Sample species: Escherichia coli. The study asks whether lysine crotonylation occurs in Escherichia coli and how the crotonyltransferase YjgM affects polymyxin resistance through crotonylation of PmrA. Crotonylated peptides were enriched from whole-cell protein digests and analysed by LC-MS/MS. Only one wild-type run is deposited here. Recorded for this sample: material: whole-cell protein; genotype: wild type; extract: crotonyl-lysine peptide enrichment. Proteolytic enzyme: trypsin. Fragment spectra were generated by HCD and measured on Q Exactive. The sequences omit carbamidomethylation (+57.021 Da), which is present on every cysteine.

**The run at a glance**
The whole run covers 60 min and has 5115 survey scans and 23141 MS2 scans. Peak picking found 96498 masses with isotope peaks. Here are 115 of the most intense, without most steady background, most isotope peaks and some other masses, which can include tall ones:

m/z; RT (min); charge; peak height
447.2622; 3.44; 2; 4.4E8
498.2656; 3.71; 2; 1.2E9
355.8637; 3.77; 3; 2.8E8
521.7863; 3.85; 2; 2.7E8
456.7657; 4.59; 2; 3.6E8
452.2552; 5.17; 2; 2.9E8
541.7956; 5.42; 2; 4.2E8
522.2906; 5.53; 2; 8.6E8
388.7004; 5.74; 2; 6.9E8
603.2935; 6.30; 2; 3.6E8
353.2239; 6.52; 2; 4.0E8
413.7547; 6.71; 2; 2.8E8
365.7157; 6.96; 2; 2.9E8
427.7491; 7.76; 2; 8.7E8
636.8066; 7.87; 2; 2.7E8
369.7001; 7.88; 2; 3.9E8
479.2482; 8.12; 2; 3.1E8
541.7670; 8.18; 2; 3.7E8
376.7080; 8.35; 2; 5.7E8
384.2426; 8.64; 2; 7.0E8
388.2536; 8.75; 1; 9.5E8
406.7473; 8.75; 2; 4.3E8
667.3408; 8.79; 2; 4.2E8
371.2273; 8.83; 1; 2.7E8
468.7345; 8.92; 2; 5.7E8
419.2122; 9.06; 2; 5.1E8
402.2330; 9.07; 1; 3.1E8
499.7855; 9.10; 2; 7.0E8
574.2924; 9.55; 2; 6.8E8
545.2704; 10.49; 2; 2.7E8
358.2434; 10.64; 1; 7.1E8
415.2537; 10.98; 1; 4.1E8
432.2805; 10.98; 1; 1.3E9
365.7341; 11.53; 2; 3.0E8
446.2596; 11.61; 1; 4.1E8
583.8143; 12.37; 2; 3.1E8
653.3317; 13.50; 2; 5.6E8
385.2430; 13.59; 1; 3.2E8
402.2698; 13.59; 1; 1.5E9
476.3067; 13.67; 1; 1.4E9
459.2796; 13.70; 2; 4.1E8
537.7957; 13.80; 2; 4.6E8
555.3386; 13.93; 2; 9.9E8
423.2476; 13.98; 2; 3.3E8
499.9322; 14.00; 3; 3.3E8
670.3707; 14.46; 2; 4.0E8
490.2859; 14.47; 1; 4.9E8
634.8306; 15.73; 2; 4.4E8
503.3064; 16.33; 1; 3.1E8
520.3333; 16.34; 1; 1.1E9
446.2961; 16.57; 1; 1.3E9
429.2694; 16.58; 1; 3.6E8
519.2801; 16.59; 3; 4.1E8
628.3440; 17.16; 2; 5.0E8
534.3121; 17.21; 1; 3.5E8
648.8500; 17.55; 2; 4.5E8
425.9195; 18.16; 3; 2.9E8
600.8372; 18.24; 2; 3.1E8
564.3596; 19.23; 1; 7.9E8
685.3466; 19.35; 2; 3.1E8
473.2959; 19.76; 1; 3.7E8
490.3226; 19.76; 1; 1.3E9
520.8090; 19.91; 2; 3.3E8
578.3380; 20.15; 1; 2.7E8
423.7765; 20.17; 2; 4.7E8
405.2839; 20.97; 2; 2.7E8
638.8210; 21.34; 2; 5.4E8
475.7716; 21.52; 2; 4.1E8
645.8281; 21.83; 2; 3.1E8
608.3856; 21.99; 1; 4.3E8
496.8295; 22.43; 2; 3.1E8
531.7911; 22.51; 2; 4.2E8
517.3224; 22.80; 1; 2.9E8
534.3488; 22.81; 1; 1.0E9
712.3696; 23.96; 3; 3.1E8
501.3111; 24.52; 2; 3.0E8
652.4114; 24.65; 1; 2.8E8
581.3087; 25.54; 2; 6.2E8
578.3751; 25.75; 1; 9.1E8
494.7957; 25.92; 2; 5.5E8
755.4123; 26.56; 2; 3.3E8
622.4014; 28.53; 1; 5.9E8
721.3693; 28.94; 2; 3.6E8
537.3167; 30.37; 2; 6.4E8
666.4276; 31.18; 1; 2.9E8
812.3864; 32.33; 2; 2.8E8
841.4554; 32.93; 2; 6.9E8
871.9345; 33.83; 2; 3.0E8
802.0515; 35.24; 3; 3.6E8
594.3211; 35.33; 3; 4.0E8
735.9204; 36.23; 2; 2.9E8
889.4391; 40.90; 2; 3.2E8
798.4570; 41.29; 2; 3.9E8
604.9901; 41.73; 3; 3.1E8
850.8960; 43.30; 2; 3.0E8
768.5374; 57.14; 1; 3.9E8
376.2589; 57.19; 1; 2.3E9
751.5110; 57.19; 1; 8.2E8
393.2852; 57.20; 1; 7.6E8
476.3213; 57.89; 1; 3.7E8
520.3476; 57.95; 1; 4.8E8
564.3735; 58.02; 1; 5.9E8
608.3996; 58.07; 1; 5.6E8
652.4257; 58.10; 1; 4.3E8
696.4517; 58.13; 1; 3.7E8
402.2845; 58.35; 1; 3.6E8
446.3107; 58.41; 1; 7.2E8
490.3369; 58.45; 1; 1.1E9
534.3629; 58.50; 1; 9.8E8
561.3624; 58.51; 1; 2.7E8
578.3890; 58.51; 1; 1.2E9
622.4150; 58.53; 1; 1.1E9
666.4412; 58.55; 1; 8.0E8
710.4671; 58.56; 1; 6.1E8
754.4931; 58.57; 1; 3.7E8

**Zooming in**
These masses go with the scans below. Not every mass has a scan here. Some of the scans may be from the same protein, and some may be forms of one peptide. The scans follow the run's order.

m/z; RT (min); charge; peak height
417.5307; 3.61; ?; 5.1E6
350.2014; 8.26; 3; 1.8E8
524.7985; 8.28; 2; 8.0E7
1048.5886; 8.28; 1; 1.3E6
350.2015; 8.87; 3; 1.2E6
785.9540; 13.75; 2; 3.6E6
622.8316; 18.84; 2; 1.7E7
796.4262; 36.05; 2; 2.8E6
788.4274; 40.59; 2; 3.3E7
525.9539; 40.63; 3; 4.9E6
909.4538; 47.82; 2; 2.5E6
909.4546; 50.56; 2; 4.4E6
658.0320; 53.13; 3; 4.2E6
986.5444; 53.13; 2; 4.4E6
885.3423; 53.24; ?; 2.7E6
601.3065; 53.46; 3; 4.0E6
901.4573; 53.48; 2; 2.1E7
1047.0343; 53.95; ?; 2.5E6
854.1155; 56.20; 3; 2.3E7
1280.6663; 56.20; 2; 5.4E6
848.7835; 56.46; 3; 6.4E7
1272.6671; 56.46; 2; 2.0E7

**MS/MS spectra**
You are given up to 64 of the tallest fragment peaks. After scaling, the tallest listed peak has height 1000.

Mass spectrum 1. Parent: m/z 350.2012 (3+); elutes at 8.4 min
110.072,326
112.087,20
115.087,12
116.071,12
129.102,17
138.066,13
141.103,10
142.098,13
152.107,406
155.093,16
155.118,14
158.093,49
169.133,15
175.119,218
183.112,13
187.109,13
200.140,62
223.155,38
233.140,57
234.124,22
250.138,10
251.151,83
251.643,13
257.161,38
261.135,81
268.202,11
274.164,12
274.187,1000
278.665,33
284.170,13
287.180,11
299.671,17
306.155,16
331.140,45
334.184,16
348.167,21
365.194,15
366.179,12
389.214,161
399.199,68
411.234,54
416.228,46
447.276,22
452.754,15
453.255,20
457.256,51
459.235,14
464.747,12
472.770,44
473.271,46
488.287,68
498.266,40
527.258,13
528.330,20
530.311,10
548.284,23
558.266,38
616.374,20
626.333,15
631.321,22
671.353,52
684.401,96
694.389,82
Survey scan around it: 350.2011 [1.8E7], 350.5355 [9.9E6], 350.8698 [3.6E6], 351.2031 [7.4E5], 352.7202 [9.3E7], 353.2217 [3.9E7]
Peptide candidates:
1. NLHK(+68.03)VDVR (99%)
From: Large ribosomal subunit protein uL4 (rplD, P60725)
Fragment matches:
110.072: imm. H
112.087: imm. R-NH3
158.093: y1-NH3
175.119: y1
200.140: a2
223.155: int(LH-CO)
251.151: int(LH)
257.161: y2-NH3
274.187: y2
334.184: int(HK(+68.03))
348.167: b3-NH3
365.194: b3
389.214: y3
411.234: y6++
488.287: y4
548.284: int(HK(+68.03)VD)
684.401: y5

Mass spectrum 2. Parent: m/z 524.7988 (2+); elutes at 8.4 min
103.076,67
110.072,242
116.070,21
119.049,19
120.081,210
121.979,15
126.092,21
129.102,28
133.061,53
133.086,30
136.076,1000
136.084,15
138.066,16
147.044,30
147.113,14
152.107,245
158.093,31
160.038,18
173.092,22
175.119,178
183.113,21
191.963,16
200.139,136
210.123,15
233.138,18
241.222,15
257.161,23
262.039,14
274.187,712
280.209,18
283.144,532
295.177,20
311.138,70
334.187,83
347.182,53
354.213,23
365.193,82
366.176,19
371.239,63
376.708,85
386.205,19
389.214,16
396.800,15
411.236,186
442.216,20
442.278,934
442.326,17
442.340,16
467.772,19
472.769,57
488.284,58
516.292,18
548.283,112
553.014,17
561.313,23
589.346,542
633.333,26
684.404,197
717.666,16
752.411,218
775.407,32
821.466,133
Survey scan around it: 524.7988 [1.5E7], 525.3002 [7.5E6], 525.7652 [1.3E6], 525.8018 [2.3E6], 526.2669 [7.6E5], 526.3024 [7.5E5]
The same neutral mass as scan 1, in a different charge state and at about the same time. The peaks in common include scan 1's b3, y1, y2, y3, y4, y5 and y6++.
Peptide candidates:
1. NLHK(+68.03)VDVR (99%)
From: Large ribosomal subunit protein uL4 (rplD, P60725)
Fragment matches:
110.072: imm. H
158.093: y1-NH3
175.119: y1
200.139: a2
210.123: b2-H2O
257.161: y2-NH3
274.187: y2
347.182: b3-H2O
365.193: b3
389.214: y3
411.236: y6++
488.284: y4
548.283: int(HK(+68.03)VD)
561.313: b4
684.404: y5
775.407: b6
821.466: y6

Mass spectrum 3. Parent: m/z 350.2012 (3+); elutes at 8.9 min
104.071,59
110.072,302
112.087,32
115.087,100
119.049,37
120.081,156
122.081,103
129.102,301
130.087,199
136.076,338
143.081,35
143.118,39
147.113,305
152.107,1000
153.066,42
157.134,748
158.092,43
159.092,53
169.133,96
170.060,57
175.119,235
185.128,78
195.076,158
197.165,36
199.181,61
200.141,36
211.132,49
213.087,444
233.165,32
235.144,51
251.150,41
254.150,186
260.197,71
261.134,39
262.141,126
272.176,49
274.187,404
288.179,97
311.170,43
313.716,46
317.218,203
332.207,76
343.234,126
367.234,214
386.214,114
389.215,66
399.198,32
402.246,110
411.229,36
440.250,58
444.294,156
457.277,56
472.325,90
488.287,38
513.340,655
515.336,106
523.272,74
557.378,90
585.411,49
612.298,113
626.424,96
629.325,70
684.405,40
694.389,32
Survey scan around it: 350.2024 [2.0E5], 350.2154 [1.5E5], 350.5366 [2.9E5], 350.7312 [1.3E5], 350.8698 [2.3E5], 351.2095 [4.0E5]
Same precursor as scan 1. The peaks in common include scan 1's y1, y2, y3, y4 and y5.
Peptide candidates:
1. NLHK(+68.03)VDVR (90%)
From: Large ribosomal subunit protein uL4 (rplD, P60725)
Fragment matches:
110.072: imm. H
112.087: imm. R-NH3
158.092: y1-NH3
175.119: y1
200.141: a2
274.187: y2
389.215: y3
488.287: y4
684.405: y5

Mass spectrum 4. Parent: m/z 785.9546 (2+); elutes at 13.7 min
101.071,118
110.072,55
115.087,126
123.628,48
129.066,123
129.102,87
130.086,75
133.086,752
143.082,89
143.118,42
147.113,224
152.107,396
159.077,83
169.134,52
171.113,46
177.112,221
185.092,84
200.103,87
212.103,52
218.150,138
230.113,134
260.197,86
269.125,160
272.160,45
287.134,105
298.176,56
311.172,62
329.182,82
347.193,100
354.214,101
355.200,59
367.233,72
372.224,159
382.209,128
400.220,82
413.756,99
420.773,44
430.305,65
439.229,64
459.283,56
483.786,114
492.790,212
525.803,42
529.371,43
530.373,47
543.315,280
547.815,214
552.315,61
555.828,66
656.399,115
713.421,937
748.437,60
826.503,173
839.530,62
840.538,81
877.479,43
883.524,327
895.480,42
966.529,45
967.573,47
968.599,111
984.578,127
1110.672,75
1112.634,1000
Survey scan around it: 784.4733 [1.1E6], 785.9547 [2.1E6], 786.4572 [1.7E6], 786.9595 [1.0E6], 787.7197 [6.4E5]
Peptide candidates: no reliable match

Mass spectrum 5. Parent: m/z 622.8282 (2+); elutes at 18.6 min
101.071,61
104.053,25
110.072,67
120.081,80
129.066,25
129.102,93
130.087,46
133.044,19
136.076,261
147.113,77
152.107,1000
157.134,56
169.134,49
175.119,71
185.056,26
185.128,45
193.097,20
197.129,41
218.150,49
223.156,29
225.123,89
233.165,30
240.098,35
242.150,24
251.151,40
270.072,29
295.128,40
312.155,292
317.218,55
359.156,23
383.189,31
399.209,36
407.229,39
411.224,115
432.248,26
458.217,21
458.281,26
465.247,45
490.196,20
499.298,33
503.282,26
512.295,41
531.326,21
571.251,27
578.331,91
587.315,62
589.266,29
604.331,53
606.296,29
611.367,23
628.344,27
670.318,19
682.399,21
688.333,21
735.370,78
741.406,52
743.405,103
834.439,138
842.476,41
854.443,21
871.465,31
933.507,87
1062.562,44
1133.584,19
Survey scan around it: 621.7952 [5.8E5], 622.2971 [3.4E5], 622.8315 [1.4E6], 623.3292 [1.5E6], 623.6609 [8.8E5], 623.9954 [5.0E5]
Peptide candidates:
1. DK(+68.03)VVMTADAVK (90%)
From: Large ribosomal subunit protein uL4 (rplD, P60725)
Fragment matches:
104.053: imm. M
129.102: y1-H2O
130.087: y1-NH3
147.113: y1
295.128: b2-NH3
312.155: b2
317.218: y3
359.156: int(TADA)
411.224: b3
432.248: y4
503.282: y5
604.331: y6
735.370: y7
834.439: y8
933.507: y9

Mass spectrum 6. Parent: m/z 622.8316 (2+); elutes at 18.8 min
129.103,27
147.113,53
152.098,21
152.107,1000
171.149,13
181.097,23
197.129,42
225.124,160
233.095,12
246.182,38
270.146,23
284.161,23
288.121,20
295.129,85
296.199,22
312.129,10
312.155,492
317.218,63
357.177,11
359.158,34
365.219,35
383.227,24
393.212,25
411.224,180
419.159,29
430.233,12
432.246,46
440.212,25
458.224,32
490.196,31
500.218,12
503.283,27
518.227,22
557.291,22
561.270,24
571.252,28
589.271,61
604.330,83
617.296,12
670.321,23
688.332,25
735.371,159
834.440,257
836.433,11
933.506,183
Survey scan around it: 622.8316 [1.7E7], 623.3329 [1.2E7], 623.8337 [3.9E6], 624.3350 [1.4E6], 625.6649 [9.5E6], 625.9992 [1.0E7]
The same precursor as scan 5 and at about the same time. The peaks in common include that scan's y1, y3, y4, y5, y6, y7, y8 and y9.
Peptide candidates:
1. DK(+68.03)VVMTADAVK (90%)
From: Large ribosomal subunit protein uL4 (rplD, P60725)
Fragment matches:
129.103: y1-H2O
147.113: y1
233.095: int(MT)
246.182: y2
284.161: a2
288.121: int(TAD)
295.129: b2-NH3
296.199: int(K(+68.03)V)
312.155: b2
317.218: y3
357.177: int(ADAV)
359.158: int(TADA)
383.227: a3
393.212: b3-H2O
411.224: b3
419.159: int(MTAD)
432.246: y4
503.283: y5
604.330: y6
735.371: y7
834.440: y8
933.506: y9

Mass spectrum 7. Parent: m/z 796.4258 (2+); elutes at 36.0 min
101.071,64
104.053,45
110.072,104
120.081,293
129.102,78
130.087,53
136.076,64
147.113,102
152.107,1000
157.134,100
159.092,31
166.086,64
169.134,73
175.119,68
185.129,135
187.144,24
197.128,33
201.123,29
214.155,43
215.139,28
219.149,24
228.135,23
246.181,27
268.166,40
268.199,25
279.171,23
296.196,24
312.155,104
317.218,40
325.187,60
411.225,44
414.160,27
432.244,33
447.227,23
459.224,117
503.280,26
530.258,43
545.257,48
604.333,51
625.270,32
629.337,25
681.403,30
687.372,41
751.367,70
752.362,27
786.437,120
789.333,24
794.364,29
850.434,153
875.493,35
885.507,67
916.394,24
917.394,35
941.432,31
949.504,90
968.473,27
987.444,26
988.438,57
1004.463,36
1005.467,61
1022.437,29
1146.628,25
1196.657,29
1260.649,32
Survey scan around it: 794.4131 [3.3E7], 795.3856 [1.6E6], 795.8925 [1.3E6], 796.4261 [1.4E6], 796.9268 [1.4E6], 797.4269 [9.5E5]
Against scan 6, this peptide measures about 347.19 Da heavier. Shared peaks include scan 6's y1, y2, y3, y4, y5 and y6.
Peptide candidates:
1. IAFDK(+68.03)VVM(+15.99)TADAVK (90%)
From: Large ribosomal subunit protein uL4 (rplD, P60725)
Fragment matches:
104.053: imm. M
120.081: imm. F
129.102: y1-H2O
130.087: y1-NH3
147.113: y1
157.134: a2
185.129: b2
246.181: y2
317.218: y3
411.225: int(DK(+68.03)V)
432.244: y4
447.227: b4
459.224: int(FDK(+68.03))
503.280: y5
530.258: int(AFDK(+68.03))
604.333: y6
687.372: y7-CH4SO
751.367: y7
786.437: y8-CH4SO
850.434: y8
885.507: y9-CH4SO
949.504: y9
1196.657: y11-CH4SO
1260.649: y11

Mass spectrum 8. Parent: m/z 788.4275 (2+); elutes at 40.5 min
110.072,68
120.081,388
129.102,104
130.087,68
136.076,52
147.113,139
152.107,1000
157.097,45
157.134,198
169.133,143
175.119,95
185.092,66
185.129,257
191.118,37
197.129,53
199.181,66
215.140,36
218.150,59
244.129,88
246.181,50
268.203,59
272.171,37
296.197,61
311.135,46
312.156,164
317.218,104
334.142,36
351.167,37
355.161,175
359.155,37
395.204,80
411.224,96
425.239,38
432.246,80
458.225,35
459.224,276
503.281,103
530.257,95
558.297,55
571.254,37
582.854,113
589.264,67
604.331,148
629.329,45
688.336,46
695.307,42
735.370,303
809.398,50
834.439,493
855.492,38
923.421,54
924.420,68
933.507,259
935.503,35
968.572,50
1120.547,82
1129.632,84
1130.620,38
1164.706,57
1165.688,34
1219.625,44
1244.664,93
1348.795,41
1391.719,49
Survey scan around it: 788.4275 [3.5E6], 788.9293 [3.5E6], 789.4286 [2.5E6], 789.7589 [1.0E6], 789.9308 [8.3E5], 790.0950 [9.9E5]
Against scan 7, this peptide measures about 16.00 Da lighter. The peaks in common include that scan's b2, y1, y2, y3, y4, y5 and y6. Shifted by that mass: that scan's y7 to 735.370, y8 to 834.439, y9 to 933.507, y11 to 1244.664.
Peptide candidates:
1. IAFDK(+68.03)VVMTADAVK (90%)
From: Large ribosomal subunit protein uL4 (rplD, P60725)
Fragment matches:
120.081: imm. F
129.102: y1-H2O
130.087: y1-NH3
147.113: y1
157.134: a2
185.129: b2
246.181: y2
268.203: int(K(+68.03)V-CO)
296.197: int(K(+68.03)V)
312.156: int(DK(+68.03))
317.218: y3
334.142: int(AFD)
359.155: int(TADA)
411.224: int(DK(+68.03)V)
432.246: y4
459.224: int(FDK(+68.03))
503.281: y5
530.257: int(AFDK(+68.03))
604.331: y6
735.370: y7
834.439: y8
933.507: y9
1129.632: y10
1244.664: y11
1391.719: y12

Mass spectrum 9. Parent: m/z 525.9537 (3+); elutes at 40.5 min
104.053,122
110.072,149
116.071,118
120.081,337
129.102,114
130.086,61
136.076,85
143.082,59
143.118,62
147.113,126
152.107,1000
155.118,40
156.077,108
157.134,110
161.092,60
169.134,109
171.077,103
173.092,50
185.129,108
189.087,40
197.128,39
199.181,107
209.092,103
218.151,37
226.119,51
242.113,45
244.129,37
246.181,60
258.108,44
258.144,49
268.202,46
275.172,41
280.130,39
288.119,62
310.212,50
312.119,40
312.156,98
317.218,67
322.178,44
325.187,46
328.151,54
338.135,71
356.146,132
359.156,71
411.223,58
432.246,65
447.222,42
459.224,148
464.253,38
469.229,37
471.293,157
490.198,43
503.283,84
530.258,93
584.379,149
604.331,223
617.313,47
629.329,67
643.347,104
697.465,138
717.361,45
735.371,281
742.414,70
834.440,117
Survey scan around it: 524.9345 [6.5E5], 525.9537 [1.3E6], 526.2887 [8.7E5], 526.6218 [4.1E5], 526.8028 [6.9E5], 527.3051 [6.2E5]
Same neutral mass as scan 8, at another charge and at about the same time. The peaks in common include scan 8's y1, y2, y3, y4, y5, y6, y7 and y8.
Peptide candidates:
1. IAFDK(+68.03)VVMTADAVK (90%)
From: Large ribosomal subunit protein uL4 (rplD, P60725)
Fragment matches:
104.053: imm. M
120.081: imm. F
129.102: y1-H2O
130.086: y1-NH3
147.113: y1
157.134: a2
185.129: b2
246.181: y2
258.108: int(ADA)
288.119: int(TAD)
317.218: y3
322.178: b5++
359.156: int(TADA)
411.223: int(DK(+68.03)V)
432.246: y4
447.222: b4
459.224: int(FDK(+68.03))
503.283: y5
530.258: int(AFDK(+68.03))
604.331: y6
643.347: b5
717.361: y7-H2O
735.371: y7
742.414: b6
834.440: y8

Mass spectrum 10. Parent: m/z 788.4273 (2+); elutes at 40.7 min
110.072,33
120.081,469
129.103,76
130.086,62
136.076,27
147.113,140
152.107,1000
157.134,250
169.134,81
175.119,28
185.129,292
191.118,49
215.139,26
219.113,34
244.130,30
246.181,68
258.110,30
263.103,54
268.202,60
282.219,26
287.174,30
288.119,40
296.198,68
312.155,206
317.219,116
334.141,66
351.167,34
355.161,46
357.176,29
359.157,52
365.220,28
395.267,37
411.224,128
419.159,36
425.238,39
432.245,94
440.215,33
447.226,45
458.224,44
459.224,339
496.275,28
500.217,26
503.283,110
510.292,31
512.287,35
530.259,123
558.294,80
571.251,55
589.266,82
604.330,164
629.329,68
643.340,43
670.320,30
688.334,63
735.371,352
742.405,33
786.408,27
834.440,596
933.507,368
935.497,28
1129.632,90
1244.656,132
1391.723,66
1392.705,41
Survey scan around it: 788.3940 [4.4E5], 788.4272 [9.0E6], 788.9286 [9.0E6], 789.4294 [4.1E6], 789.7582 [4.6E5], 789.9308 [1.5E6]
The same precursor as scan 8 and at about the same time. Recurring here: that scan's y5, y6, y7, y8, y9, y10, y11 and y12.
Peptide candidates:
1. IAFDK(+68.03)VVMTADAVK (90%)
From: Large ribosomal subunit protein uL4 (rplD, P60725)
Fragment matches:
120.081: imm. F
129.103: y1-H2O
130.086: y1-NH3
147.113: y1
157.134: a2
185.129: b2
191.118: int(AF-CO)
219.113: int(AF)
246.181: y2
258.110: int(ADA)
263.103: int(FD)
268.202: int(K(+68.03)V-CO)
288.119: int(TAD)
296.198: int(K(+68.03)V)
312.155: int(DK(+68.03))
317.219: y3
334.141: int(AFD)
357.176: int(ADAV)
359.157: int(TADA)
395.267: int(K(+68.03)VV)
411.224: int(DK(+68.03)V)
419.159: int(MTAD)
432.245: y4
447.226: b4
459.224: int(FDK(+68.03))
503.283: y5
510.292: int(DK(+68.03)VV)
530.259: int(AFDK(+68.03))
558.294: int(FDK(+68.03)V)
604.330: y6
643.340: b5
735.371: y7
834.440: y8
933.507: y9
1129.632: y10
1244.656: y11
1391.723: y12

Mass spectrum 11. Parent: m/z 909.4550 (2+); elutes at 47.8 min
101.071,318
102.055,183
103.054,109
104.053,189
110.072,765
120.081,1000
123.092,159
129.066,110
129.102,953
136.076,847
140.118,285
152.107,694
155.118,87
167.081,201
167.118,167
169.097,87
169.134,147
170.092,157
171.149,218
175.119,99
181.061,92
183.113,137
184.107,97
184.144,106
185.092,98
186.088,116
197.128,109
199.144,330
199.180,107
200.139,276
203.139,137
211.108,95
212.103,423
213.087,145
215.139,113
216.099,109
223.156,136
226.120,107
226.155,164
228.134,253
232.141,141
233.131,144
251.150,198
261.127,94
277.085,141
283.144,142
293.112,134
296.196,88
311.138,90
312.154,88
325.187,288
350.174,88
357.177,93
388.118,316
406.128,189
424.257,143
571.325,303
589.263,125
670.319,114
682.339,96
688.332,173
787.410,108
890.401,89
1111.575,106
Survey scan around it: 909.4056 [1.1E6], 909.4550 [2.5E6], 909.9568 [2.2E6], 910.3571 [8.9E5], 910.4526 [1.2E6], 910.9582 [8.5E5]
Peptide candidates:
1. VVMTADAVK(+68.03)QVEEM(+15.99)LA (90%)
From: Large ribosomal subunit protein uL4 (rplD, P60725)
Fragment matches:
101.071: imm. Q
102.055: imm. E
104.053: imm. M
171.149: a2
199.144: b2
203.139: y2
350.174: y3
670.319: b7-H2O
688.332: b7
787.410: b8
1111.575: b10

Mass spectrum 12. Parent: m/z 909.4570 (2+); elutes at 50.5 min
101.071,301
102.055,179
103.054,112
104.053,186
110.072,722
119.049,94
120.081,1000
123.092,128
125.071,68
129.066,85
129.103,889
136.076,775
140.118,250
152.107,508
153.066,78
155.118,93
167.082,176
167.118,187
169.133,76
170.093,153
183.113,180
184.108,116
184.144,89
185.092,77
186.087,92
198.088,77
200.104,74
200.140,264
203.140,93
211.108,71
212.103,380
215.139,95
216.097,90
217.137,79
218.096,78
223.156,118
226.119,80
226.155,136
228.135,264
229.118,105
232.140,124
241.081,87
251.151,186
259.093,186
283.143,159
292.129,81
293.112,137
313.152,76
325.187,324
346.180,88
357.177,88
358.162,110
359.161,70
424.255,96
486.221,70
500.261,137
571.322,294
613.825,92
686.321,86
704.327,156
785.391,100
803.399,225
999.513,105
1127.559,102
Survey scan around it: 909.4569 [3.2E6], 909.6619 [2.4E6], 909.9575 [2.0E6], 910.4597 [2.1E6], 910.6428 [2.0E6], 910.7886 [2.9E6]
Peptide candidates:
1. VVM(+15.99)TADAVK(+68.03)QVEEMLA (90%)
From: Large ribosomal subunit protein uL4 (rplD, P60725)
Fragment matches:
101.071: imm. Q
102.055: imm. E
104.053: imm. M
203.140: y2
346.180: b3
500.261: b9++
613.825: b11++
686.321: b7-H2O
704.327: b7
785.391: b8-H2O
803.399: b8
999.513: b9
1127.559: b10

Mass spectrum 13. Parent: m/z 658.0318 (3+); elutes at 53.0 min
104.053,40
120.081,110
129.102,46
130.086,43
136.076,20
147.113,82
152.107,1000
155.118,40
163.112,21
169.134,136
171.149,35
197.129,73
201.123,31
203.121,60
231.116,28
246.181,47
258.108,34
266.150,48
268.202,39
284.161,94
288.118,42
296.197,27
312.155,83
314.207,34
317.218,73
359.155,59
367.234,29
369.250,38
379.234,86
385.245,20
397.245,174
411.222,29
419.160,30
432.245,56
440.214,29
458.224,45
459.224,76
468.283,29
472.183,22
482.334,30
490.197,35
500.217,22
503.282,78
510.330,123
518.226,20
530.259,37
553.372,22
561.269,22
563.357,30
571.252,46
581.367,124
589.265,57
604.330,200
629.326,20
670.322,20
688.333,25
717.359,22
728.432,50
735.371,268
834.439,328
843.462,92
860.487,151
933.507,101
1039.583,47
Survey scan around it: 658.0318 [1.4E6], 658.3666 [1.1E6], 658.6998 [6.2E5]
Relative to scan 8, the neutral mass is about 396.23 Da heavier. Recurring here: that scan's y2, y3, y4, y5, y6, y7, y8 and y9. Shifted by that mass: that scan's b2 to 581.367 (b6 here).
Peptide candidates:
1. PVSLIAFDK(+68.03)VVMTADAVK (90%)
From: Large ribosomal subunit protein uL4 (rplD, P60725)
Fragment matches:
104.053: imm. M
120.081: imm. F
129.102: y1-H2O
130.086: y1-NH3
147.113: y1
169.134: a2
197.129: b2
201.123: int(SL)
203.121: int(VM-CO)
231.116: int(VM)
246.181: y2
258.108: int(ADA)
266.150: b3-H2O
268.202: int(K(+68.03)V-CO)
284.161: b3
288.118: int(TAD)
296.197: int(K(+68.03)V)
312.155: int(DK(+68.03))
314.207: int(SLI)
317.218: y3
359.155: int(TADA)
369.250: a4
379.234: b4-H2O
385.245: int(SLIA)
397.245: b4
411.222: int(DK(+68.03)V)
419.160: int(MTAD)
432.245: y4
459.224: int(FDK(+68.03))
482.334: a5
503.282: y5
510.330: b5
530.259: int(AFDK(+68.03))
553.372: a6
563.357: b6-H2O
581.367: b6
604.330: y6
717.359: y7-H2O
728.432: b7
735.371: y7
834.439: y8
843.462: b8
933.507: y9
1039.583: b9

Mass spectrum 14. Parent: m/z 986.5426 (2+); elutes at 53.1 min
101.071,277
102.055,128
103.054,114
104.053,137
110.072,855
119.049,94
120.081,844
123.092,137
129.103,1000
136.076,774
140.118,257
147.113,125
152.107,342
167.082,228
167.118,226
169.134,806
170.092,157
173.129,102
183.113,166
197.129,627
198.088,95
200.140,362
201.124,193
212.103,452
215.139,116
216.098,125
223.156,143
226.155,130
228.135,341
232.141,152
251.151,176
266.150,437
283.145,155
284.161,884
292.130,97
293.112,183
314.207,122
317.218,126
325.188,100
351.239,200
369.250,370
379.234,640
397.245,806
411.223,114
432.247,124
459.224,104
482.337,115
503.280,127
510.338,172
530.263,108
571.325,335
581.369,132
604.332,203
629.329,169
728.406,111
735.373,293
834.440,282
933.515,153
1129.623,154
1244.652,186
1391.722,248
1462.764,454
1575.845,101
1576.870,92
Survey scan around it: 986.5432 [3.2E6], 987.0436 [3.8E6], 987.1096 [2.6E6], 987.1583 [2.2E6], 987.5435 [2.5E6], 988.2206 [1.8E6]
Same neutral mass as scan 13, at another charge and at about the same time. Recurring here: that scan's y1, y3, y4, y5, y6, y7, y8 and y9.
Peptide candidates:
1. PVSLIAFDK(+68.03)VVMTADAVK (90%)
From: Large ribosomal subunit protein uL4 (rplD, P60725)
Fragment matches:
104.053: imm. M
120.081: imm. F
129.103: y1-H2O
147.113: y1
169.134: a2
173.129: int(SL-CO)
183.113: int(SL-H2O)
197.129: b2
201.124: int(SL)
266.150: b3-H2O
284.161: b3
314.207: int(SLI)
317.218: y3
369.250: a4
379.234: b4-H2O
397.245: b4
411.223: int(DK(+68.03)V)
432.247: y4
459.224: int(FDK(+68.03))
503.280: y5
530.263: int(AFDK(+68.03))
581.369: b6
604.332: y6
735.373: y7
834.440: y8
933.515: y9
1129.623: y10
1244.652: y11
1391.722: y12
1462.764: y13
1575.845: y14

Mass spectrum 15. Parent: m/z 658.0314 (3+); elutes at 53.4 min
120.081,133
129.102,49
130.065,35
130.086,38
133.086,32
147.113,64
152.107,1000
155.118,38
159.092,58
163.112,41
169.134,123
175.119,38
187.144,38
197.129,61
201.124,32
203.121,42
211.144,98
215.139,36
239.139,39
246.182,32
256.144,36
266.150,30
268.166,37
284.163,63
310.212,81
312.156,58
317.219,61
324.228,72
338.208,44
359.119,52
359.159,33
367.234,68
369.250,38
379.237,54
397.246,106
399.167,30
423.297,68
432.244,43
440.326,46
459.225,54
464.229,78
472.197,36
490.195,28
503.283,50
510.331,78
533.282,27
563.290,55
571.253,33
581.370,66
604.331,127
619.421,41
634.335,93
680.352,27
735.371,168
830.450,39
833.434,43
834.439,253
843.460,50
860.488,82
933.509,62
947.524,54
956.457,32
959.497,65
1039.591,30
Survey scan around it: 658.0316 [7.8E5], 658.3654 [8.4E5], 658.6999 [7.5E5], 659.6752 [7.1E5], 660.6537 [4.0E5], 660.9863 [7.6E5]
The same precursor as scan 13 and at about the same time. Recurring here: that scan's y2, y3, y4, y5, y6, y7, y8 and y9.
Peptide candidates:
1. PVSLIAFDK(+68.03)VVMTADAVK (90%)
From: Large ribosomal subunit protein uL4 (rplD, P60725)
Fragment matches:
120.081: imm. F
129.102: y1-H2O
130.086: y1-NH3
147.113: y1
169.134: a2
197.129: b2
246.182: y2
266.150: b3-H2O
284.163: b3
317.219: y3
359.159: int(TADA)
369.250: a4
379.237: b4-H2O
397.246: b4
432.244: y4
459.225: int(FDK(+68.03))
503.283: y5
510.331: b5
581.370: b6
604.331: y6
735.371: y7
834.439: y8
843.460: b8
933.509: y9
1039.591: b9

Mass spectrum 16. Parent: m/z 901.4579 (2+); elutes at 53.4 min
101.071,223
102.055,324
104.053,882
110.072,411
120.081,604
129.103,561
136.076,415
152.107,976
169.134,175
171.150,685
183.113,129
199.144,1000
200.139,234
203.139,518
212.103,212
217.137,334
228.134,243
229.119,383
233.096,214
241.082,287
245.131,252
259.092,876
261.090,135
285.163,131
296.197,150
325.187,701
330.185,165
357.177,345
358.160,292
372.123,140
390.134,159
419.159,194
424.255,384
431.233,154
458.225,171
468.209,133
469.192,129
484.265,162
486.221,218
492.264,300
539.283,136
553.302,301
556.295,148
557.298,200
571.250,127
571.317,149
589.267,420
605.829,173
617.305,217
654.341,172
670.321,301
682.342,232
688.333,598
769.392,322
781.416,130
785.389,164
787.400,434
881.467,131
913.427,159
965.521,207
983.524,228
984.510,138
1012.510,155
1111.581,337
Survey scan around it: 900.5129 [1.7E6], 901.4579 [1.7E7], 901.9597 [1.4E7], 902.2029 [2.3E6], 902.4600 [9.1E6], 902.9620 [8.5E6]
Compared with scan 11, this peptide measures about 15.99 Da lighter. Recurring here: that scan's b2, b7, b8, b10 and y2.
Peptide candidates:
1. VVMTADAVK(+68.03)QVEEMLA (99%)
From: Large ribosomal subunit protein uL4 (rplD, P60725)
Fragment matches:
101.071: imm. Q
102.055: imm. E
104.053: imm. M
171.150: a2
199.144: b2
203.139: y2
330.185: b3
357.177: int(QVE)
358.160: int(VEE)
372.123: int(EEM-H2O)
390.134: int(EEM)
419.159: int(MTAD)
424.255: int(VK(+68.03)Q)
431.233: b4
486.221: int(QVEE)
492.264: b9++
553.302: int(K(+68.03)QVE)
556.295: b10++
605.829: b11++
670.321: b7-H2O
688.333: b7
769.392: b8-H2O
787.400: b8
965.521: b9-H2O
983.524: b9
1111.581: b10

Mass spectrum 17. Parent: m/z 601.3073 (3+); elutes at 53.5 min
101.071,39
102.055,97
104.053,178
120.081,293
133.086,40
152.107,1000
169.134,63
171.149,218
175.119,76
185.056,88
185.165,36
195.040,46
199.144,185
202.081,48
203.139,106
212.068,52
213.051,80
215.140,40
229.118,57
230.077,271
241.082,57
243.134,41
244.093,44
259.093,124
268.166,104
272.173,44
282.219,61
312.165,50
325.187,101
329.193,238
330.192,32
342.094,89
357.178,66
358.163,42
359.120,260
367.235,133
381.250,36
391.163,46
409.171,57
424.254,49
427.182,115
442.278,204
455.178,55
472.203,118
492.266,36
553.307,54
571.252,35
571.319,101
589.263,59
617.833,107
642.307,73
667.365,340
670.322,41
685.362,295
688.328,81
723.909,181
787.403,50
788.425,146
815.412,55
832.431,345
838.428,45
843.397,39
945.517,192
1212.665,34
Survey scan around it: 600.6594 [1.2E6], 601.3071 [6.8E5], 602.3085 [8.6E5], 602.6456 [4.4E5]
Same neutral mass as scan 16, in a different charge state and at about the same time. Recurring here: that scan's b2, b7, b8, b9++ and y2.
Peptide candidates:
1. VVMTADAVK(+68.03)QVEEMLA (90%)
From: Large ribosomal subunit protein uL4 (rplD, P60725)
Fragment matches:
101.071: imm. Q
102.055: imm. E
104.053: imm. M
171.149: a2
199.144: b2
203.139: y2
492.266: b9++
642.307: y11-NH3++
670.322: b7-H2O
688.328: b7
787.403: b8

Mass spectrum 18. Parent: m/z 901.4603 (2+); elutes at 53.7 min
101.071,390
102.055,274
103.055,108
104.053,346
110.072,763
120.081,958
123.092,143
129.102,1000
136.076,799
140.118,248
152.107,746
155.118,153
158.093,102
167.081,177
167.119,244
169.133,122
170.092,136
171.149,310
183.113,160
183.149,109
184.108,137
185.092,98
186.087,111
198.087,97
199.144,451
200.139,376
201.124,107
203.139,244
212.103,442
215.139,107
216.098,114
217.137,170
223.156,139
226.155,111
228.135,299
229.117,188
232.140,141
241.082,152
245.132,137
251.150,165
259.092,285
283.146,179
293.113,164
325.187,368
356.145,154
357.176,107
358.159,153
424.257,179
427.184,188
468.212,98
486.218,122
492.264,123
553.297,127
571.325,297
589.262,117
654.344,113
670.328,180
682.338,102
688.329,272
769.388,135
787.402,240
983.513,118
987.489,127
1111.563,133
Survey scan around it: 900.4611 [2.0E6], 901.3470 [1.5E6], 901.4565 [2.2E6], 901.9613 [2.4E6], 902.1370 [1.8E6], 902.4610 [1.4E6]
The same precursor as scan 16 and at about the same time. Recurring here: that scan's b2, b7, b8, b9, b9++, b10 and y2.
Peptide candidates:
1. VVMTADAVK(+68.03)QVEEMLA (90%)
From: Large ribosomal subunit protein uL4 (rplD, P60725)
Fragment matches:
101.071: imm. Q
102.055: imm. E
104.053: imm. M
171.149: a2
199.144: b2
203.139: y2
492.264: b9++
670.328: b7-H2O
688.329: b7
769.388: b8-H2O
787.402: b8
983.513: b9
1111.563: b10

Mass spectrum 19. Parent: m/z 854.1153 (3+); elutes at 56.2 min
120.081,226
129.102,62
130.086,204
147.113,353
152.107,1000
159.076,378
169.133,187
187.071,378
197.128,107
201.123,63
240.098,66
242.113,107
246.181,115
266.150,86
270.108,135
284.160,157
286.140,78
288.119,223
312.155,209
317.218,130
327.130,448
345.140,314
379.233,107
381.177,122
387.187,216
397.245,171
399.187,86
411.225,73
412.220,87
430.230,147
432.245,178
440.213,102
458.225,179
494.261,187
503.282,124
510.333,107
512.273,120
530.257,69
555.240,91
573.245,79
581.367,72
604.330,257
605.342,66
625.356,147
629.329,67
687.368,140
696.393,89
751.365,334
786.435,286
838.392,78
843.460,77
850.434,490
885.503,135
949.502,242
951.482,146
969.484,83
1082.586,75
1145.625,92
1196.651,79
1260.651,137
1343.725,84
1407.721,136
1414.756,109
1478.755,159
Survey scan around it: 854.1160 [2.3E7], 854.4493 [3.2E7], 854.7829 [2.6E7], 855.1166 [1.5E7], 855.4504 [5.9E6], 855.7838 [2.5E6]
Relative to scan 7, the neutral mass is about 968.49 Da heavier. Recurring here: scan 7's y3, y4, y5, y6, y7, y8, y9 and y11.
Peptide candidates:
1. DATGIDPVSLIAFDK(+68.03)VVM(+15.99)TADAVK (99%)
From: Large ribosomal subunit protein uL4 (rplD, P60725)
Fragment matches:
120.081: imm. F
129.102: y1-H2O
130.086: y1-NH3
147.113: y1
159.076: a2
169.133: int(PV-CO)
187.071: b2
197.128: int(PV)
201.123: int(SL)
246.181: y2
266.150: int(PVS-H2O)
270.108: b3-H2O
284.160: int(PVS)
286.140: int(GID)
288.119: b3
312.155: int(DK(+68.03))
317.218: y3
327.130: b4-H2O
345.140: b4
387.187: int(TGID)
397.245: int(PVSL)
399.187: int(DPVS)
411.225: int(DK(+68.03)V)
430.230: a5
432.245: y4
440.213: b5-H2O
458.225: b5
503.282: y5
530.257: int(AFDK(+68.03))
555.240: b6-H2O
581.367: int(PVSLIA)
604.330: y6
687.368: y7-CH4SO
751.365: y7
786.435: y8-CH4SO
838.392: b9-H2O
850.434: y8
885.503: y9-CH4SO
949.502: y9
951.482: b10-H2O
969.484: b10
1145.625: y10
1196.651: y11-CH4SO
1260.651: y11
1343.725: y12-CH4SO
1407.721: y12
1414.756: y13-CH4SO
1478.755: y13

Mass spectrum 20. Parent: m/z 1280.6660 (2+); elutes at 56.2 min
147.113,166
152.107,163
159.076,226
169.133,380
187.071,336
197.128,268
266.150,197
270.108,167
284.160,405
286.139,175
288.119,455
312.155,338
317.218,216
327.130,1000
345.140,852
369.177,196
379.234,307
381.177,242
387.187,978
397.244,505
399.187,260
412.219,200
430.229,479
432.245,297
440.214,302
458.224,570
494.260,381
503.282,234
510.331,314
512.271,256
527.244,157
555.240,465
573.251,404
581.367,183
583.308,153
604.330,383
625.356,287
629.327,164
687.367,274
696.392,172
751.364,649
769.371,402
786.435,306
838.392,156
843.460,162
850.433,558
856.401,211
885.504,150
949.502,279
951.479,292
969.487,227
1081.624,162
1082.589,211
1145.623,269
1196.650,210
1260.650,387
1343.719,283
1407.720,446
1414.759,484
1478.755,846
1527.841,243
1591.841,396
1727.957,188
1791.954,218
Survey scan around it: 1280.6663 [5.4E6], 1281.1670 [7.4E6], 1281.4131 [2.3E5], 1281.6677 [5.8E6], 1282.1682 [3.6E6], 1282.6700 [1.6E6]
The same neutral mass as scan 19, in a different charge state and at about the same time. The peaks in common include that scan's y6, y7, y8, y9, y10, y11, y12 and y13.
Peptide candidates:
1. DATGIDPVSLIAFDK(+68.03)VVM(+15.99)TADAVK (99%)
From: Large ribosomal subunit protein uL4 (rplD, P60725)
Fragment matches:
147.113: y1
159.076: a2
169.133: int(PV-CO)
187.071: b2
197.128: int(PV)
266.150: int(PVS-H2O)
270.108: b3-H2O
284.160: int(PVS)
286.139: int(GID)
288.119: b3
312.155: int(DK(+68.03))
317.218: y3
327.130: b4-H2O
345.140: b4
387.187: int(TGID)
397.244: int(PVSL)
399.187: int(DPVS)
430.229: a5
432.245: y4
440.214: b5-H2O
458.224: b5
503.282: y5
510.331: int(PVSLI)
555.240: b6-H2O
573.251: b6
581.367: int(PVSLIA)
604.330: y6
687.367: y7-CH4SO
751.364: y7
769.371: b8
786.435: y8-CH4SO
838.392: b9-H2O
850.433: y8
856.401: b9
885.504: y9-CH4SO
949.502: y9
951.479: b10-H2O
969.487: b10
1081.624: y10-CH4SO
1145.623: y10
1196.650: y11-CH4SO
1260.650: y11
1343.719: y12-CH4SO
1407.720: y12
1414.759: y13-CH4SO
1478.755: y13
1527.841: y14-CH4SO
1591.841: y14
1727.957: y16-CH4SO
1791.954: y16

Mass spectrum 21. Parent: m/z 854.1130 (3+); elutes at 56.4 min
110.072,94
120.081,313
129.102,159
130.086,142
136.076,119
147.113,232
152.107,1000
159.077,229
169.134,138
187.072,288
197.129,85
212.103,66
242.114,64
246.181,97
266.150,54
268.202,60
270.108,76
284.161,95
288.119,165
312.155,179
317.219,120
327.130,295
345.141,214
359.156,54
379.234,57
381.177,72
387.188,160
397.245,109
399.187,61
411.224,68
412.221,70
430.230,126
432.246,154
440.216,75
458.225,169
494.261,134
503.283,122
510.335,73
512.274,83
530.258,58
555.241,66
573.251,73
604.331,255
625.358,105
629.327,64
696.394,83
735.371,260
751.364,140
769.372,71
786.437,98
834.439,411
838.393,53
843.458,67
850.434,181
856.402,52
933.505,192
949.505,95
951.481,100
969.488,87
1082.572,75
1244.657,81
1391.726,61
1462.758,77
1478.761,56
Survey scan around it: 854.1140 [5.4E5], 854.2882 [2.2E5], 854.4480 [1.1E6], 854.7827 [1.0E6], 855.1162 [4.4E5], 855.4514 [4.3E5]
The same neutral mass as scan 20, in a different charge state and at about the same time. Recurring here: scan 20's y3, y4, y5, y6, y7, y8, y9 and y13.
Peptide candidates:
1. DATGIDPVSLIAFDK(+68.03)VVM(+15.99)TADAVK (99%)
From: Large ribosomal subunit protein uL4 (rplD, P60725)
Fragment matches:
120.081: imm. F
129.102: y1-H2O
130.086: y1-NH3
147.113: y1
159.077: a2
169.134: int(PV-CO)
187.072: b2
197.129: int(PV)
246.181: y2
266.150: int(PVS-H2O)
270.108: b3-H2O
284.161: int(PVS)
288.119: b3
312.155: int(DK(+68.03))
317.219: y3
327.130: b4-H2O
345.141: b4
359.156: int(TADA)
387.188: int(TGID)
397.245: int(PVSL)
399.187: int(DPVS)
411.224: int(DK(+68.03)V)
430.230: a5
432.246: y4
440.216: b5-H2O
458.225: b5
503.283: y5
530.258: int(AFDK(+68.03))
555.241: b6-H2O
573.251: b6
604.331: y6
751.364: y7
769.372: b8
786.437: y8-CH4SO
838.393: b9-H2O
850.434: y8
856.402: b9
949.505: y9
951.481: b10-H2O
969.488: b10
1082.572: b11
1478.761: y13

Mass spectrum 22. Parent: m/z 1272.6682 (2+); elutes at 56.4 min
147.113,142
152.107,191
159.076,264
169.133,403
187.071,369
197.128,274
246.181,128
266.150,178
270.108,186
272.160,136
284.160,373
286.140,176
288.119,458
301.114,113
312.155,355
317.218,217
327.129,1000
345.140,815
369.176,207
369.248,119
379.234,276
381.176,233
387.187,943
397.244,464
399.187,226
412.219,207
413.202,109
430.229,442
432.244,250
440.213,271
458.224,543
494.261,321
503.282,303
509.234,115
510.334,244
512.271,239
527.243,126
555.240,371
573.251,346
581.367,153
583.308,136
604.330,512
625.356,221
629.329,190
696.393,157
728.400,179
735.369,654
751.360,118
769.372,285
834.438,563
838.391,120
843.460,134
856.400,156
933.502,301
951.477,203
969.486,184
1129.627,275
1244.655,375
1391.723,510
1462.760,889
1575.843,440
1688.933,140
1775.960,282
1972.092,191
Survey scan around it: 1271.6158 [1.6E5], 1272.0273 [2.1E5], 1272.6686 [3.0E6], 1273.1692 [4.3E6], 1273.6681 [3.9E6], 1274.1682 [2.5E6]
Relative to scan 21, the neutral mass is about 16.00 Da lighter. The peaks in common include scan 21's b9, b10, y1, y2, y3, y4, y5 and y6. Moved by the same mass: that scan's y7 to 735.369, y8 to 834.438, y9 to 933.502, y13 to 1462.760.
Peptide candidates:
1. DATGIDPVSLIAFDK(+68.03)VVMTADAVK (99%)
From: Large ribosomal subunit protein uL4 (rplD, P60725)
Fragment matches:
147.113: y1
159.076: a2
169.133: int(PV-CO)
187.071: b2
197.128: int(PV)
246.181: y2
266.150: int(PVS-H2O)
270.108: b3-H2O
272.160: int(TGI)
284.160: int(PVS)
286.140: int(GID)
288.119: b3
312.155: int(DK(+68.03))
317.218: y3
327.129: b4-H2O
345.140: b4
387.187: int(TGID)
397.244: int(PVSL)
399.187: int(DPVS)
430.229: a5
432.244: y4
440.213: b5-H2O
458.224: b5
503.282: y5
555.240: b6-H2O
573.251: b6
581.367: int(PVSLIA)
604.330: y6
735.369: y7
751.360: b8-H2O
769.372: b8
834.438: y8
838.391: b9-H2O
856.400: b9
933.502: y9
951.477: b10-H2O
969.486: b10
1129.627: y10
1244.655: y11
1391.723: y12
1462.760: y13
1575.843: y14
1688.933: y15
1775.960: y16
1972.092: y18

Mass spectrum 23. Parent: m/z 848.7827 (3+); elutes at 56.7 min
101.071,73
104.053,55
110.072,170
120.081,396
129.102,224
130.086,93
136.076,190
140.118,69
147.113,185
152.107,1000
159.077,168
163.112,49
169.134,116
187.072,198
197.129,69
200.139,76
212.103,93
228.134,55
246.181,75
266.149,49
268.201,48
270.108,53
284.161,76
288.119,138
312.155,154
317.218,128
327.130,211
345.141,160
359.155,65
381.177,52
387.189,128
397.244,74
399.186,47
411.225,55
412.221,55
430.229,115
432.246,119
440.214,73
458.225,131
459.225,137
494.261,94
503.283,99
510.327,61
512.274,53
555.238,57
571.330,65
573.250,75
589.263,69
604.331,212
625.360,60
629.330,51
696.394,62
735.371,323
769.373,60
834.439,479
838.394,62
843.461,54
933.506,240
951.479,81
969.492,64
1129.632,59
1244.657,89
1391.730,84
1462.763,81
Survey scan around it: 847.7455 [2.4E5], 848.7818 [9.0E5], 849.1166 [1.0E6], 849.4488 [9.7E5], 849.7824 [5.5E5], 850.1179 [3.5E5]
Same neutral mass as scan 22, at another charge and at about the same time. Shared peaks include scan 22's y6, y7, y8, y9, y10, y11, y12 and y13.
Peptide candidates:
1. DATGIDPVSLIAFDK(+68.03)VVMTADAVK (99%)
From: Large ribosomal subunit protein uL4 (rplD, P60725)
Fragment matches:
104.053: imm. M
120.081: imm. F
129.102: y1-H2O
130.086: y1-NH3
147.113: y1
159.077: a2
169.134: int(PV-CO)
187.072: b2
197.129: int(PV)
246.181: y2
266.149: int(PVS-H2O)
270.108: b3-H2O
284.161: int(PVS)
288.119: b3
312.155: int(DK(+68.03))
317.218: y3
327.130: b4-H2O
345.141: b4
359.155: int(TADA)
387.189: int(TGID)
397.244: int(PVSL)
399.186: int(DPVS)
411.225: int(DK(+68.03)V)
430.229: a5
432.246: y4
440.214: b5-H2O
458.225: b5
459.225: int(FDK(+68.03))
503.283: y5
510.327: int(PVSLI)
555.238: b6-H2O
573.250: b6
604.331: y6
735.371: y7
769.373: b8
834.439: y8
838.394: b9-H2O
933.506: y9
951.479: b10-H2O
969.492: b10
1129.632: y10
1244.657: y11
1391.730: y12
1462.763: y13

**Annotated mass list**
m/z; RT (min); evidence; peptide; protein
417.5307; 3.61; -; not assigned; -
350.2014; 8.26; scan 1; NLHK(+68.03)VDVR; rplD
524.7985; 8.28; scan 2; NLHK(+68.03)VDVR; rplD
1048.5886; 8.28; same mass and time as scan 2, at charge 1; NLHK(+68.03)VDVR; rplD
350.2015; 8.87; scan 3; NLHK(+68.03)VDVR; rplD
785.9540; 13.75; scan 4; not assigned; -
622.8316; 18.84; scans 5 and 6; DK(+68.03)VVMTADAVK; rplD
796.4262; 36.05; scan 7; IAFDK(+68.03)VVM(+15.99)TADAVK; rplD
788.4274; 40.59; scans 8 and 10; IAFDK(+68.03)VVMTADAVK; rplD
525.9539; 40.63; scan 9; IAFDK(+68.03)VVMTADAVK; rplD
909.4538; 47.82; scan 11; VVMTADAVK(+68.03)QVEEM(+15.99)LA; rplD
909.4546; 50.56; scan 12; VVM(+15.99)TADAVK(+68.03)QVEEMLA; rplD
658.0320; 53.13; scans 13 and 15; PVSLIAFDK(+68.03)VVMTADAVK; rplD
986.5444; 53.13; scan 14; PVSLIAFDK(+68.03)VVMTADAVK; rplD
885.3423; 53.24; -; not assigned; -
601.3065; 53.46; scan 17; VVMTADAVK(+68.03)QVEEMLA; rplD
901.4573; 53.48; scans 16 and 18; VVMTADAVK(+68.03)QVEEMLA; rplD
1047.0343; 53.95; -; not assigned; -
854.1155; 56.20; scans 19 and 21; DATGIDPVSLIAFDK(+68.03)VVM(+15.99)TADAVK; rplD
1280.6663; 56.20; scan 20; DATGIDPVSLIAFDK(+68.03)VVM(+15.99)TADAVK; rplD
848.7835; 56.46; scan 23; DATGIDPVSLIAFDK(+68.03)VVMTADAVK; rplD
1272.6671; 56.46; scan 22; DATGIDPVSLIAFDK(+68.03)VVMTADAVK; rplD

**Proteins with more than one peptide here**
- Scans 1, 2, 3, 5, 6, 7, 8, 9, 10, 11, 12, 13, 14, 15, 16, 17, 18, 19, 20, 21, 22 and 23: 6 peptides of Large ribosomal subunit protein uL4 (rplD, P60725). These scans cover residues 163-201 of its 201 residues.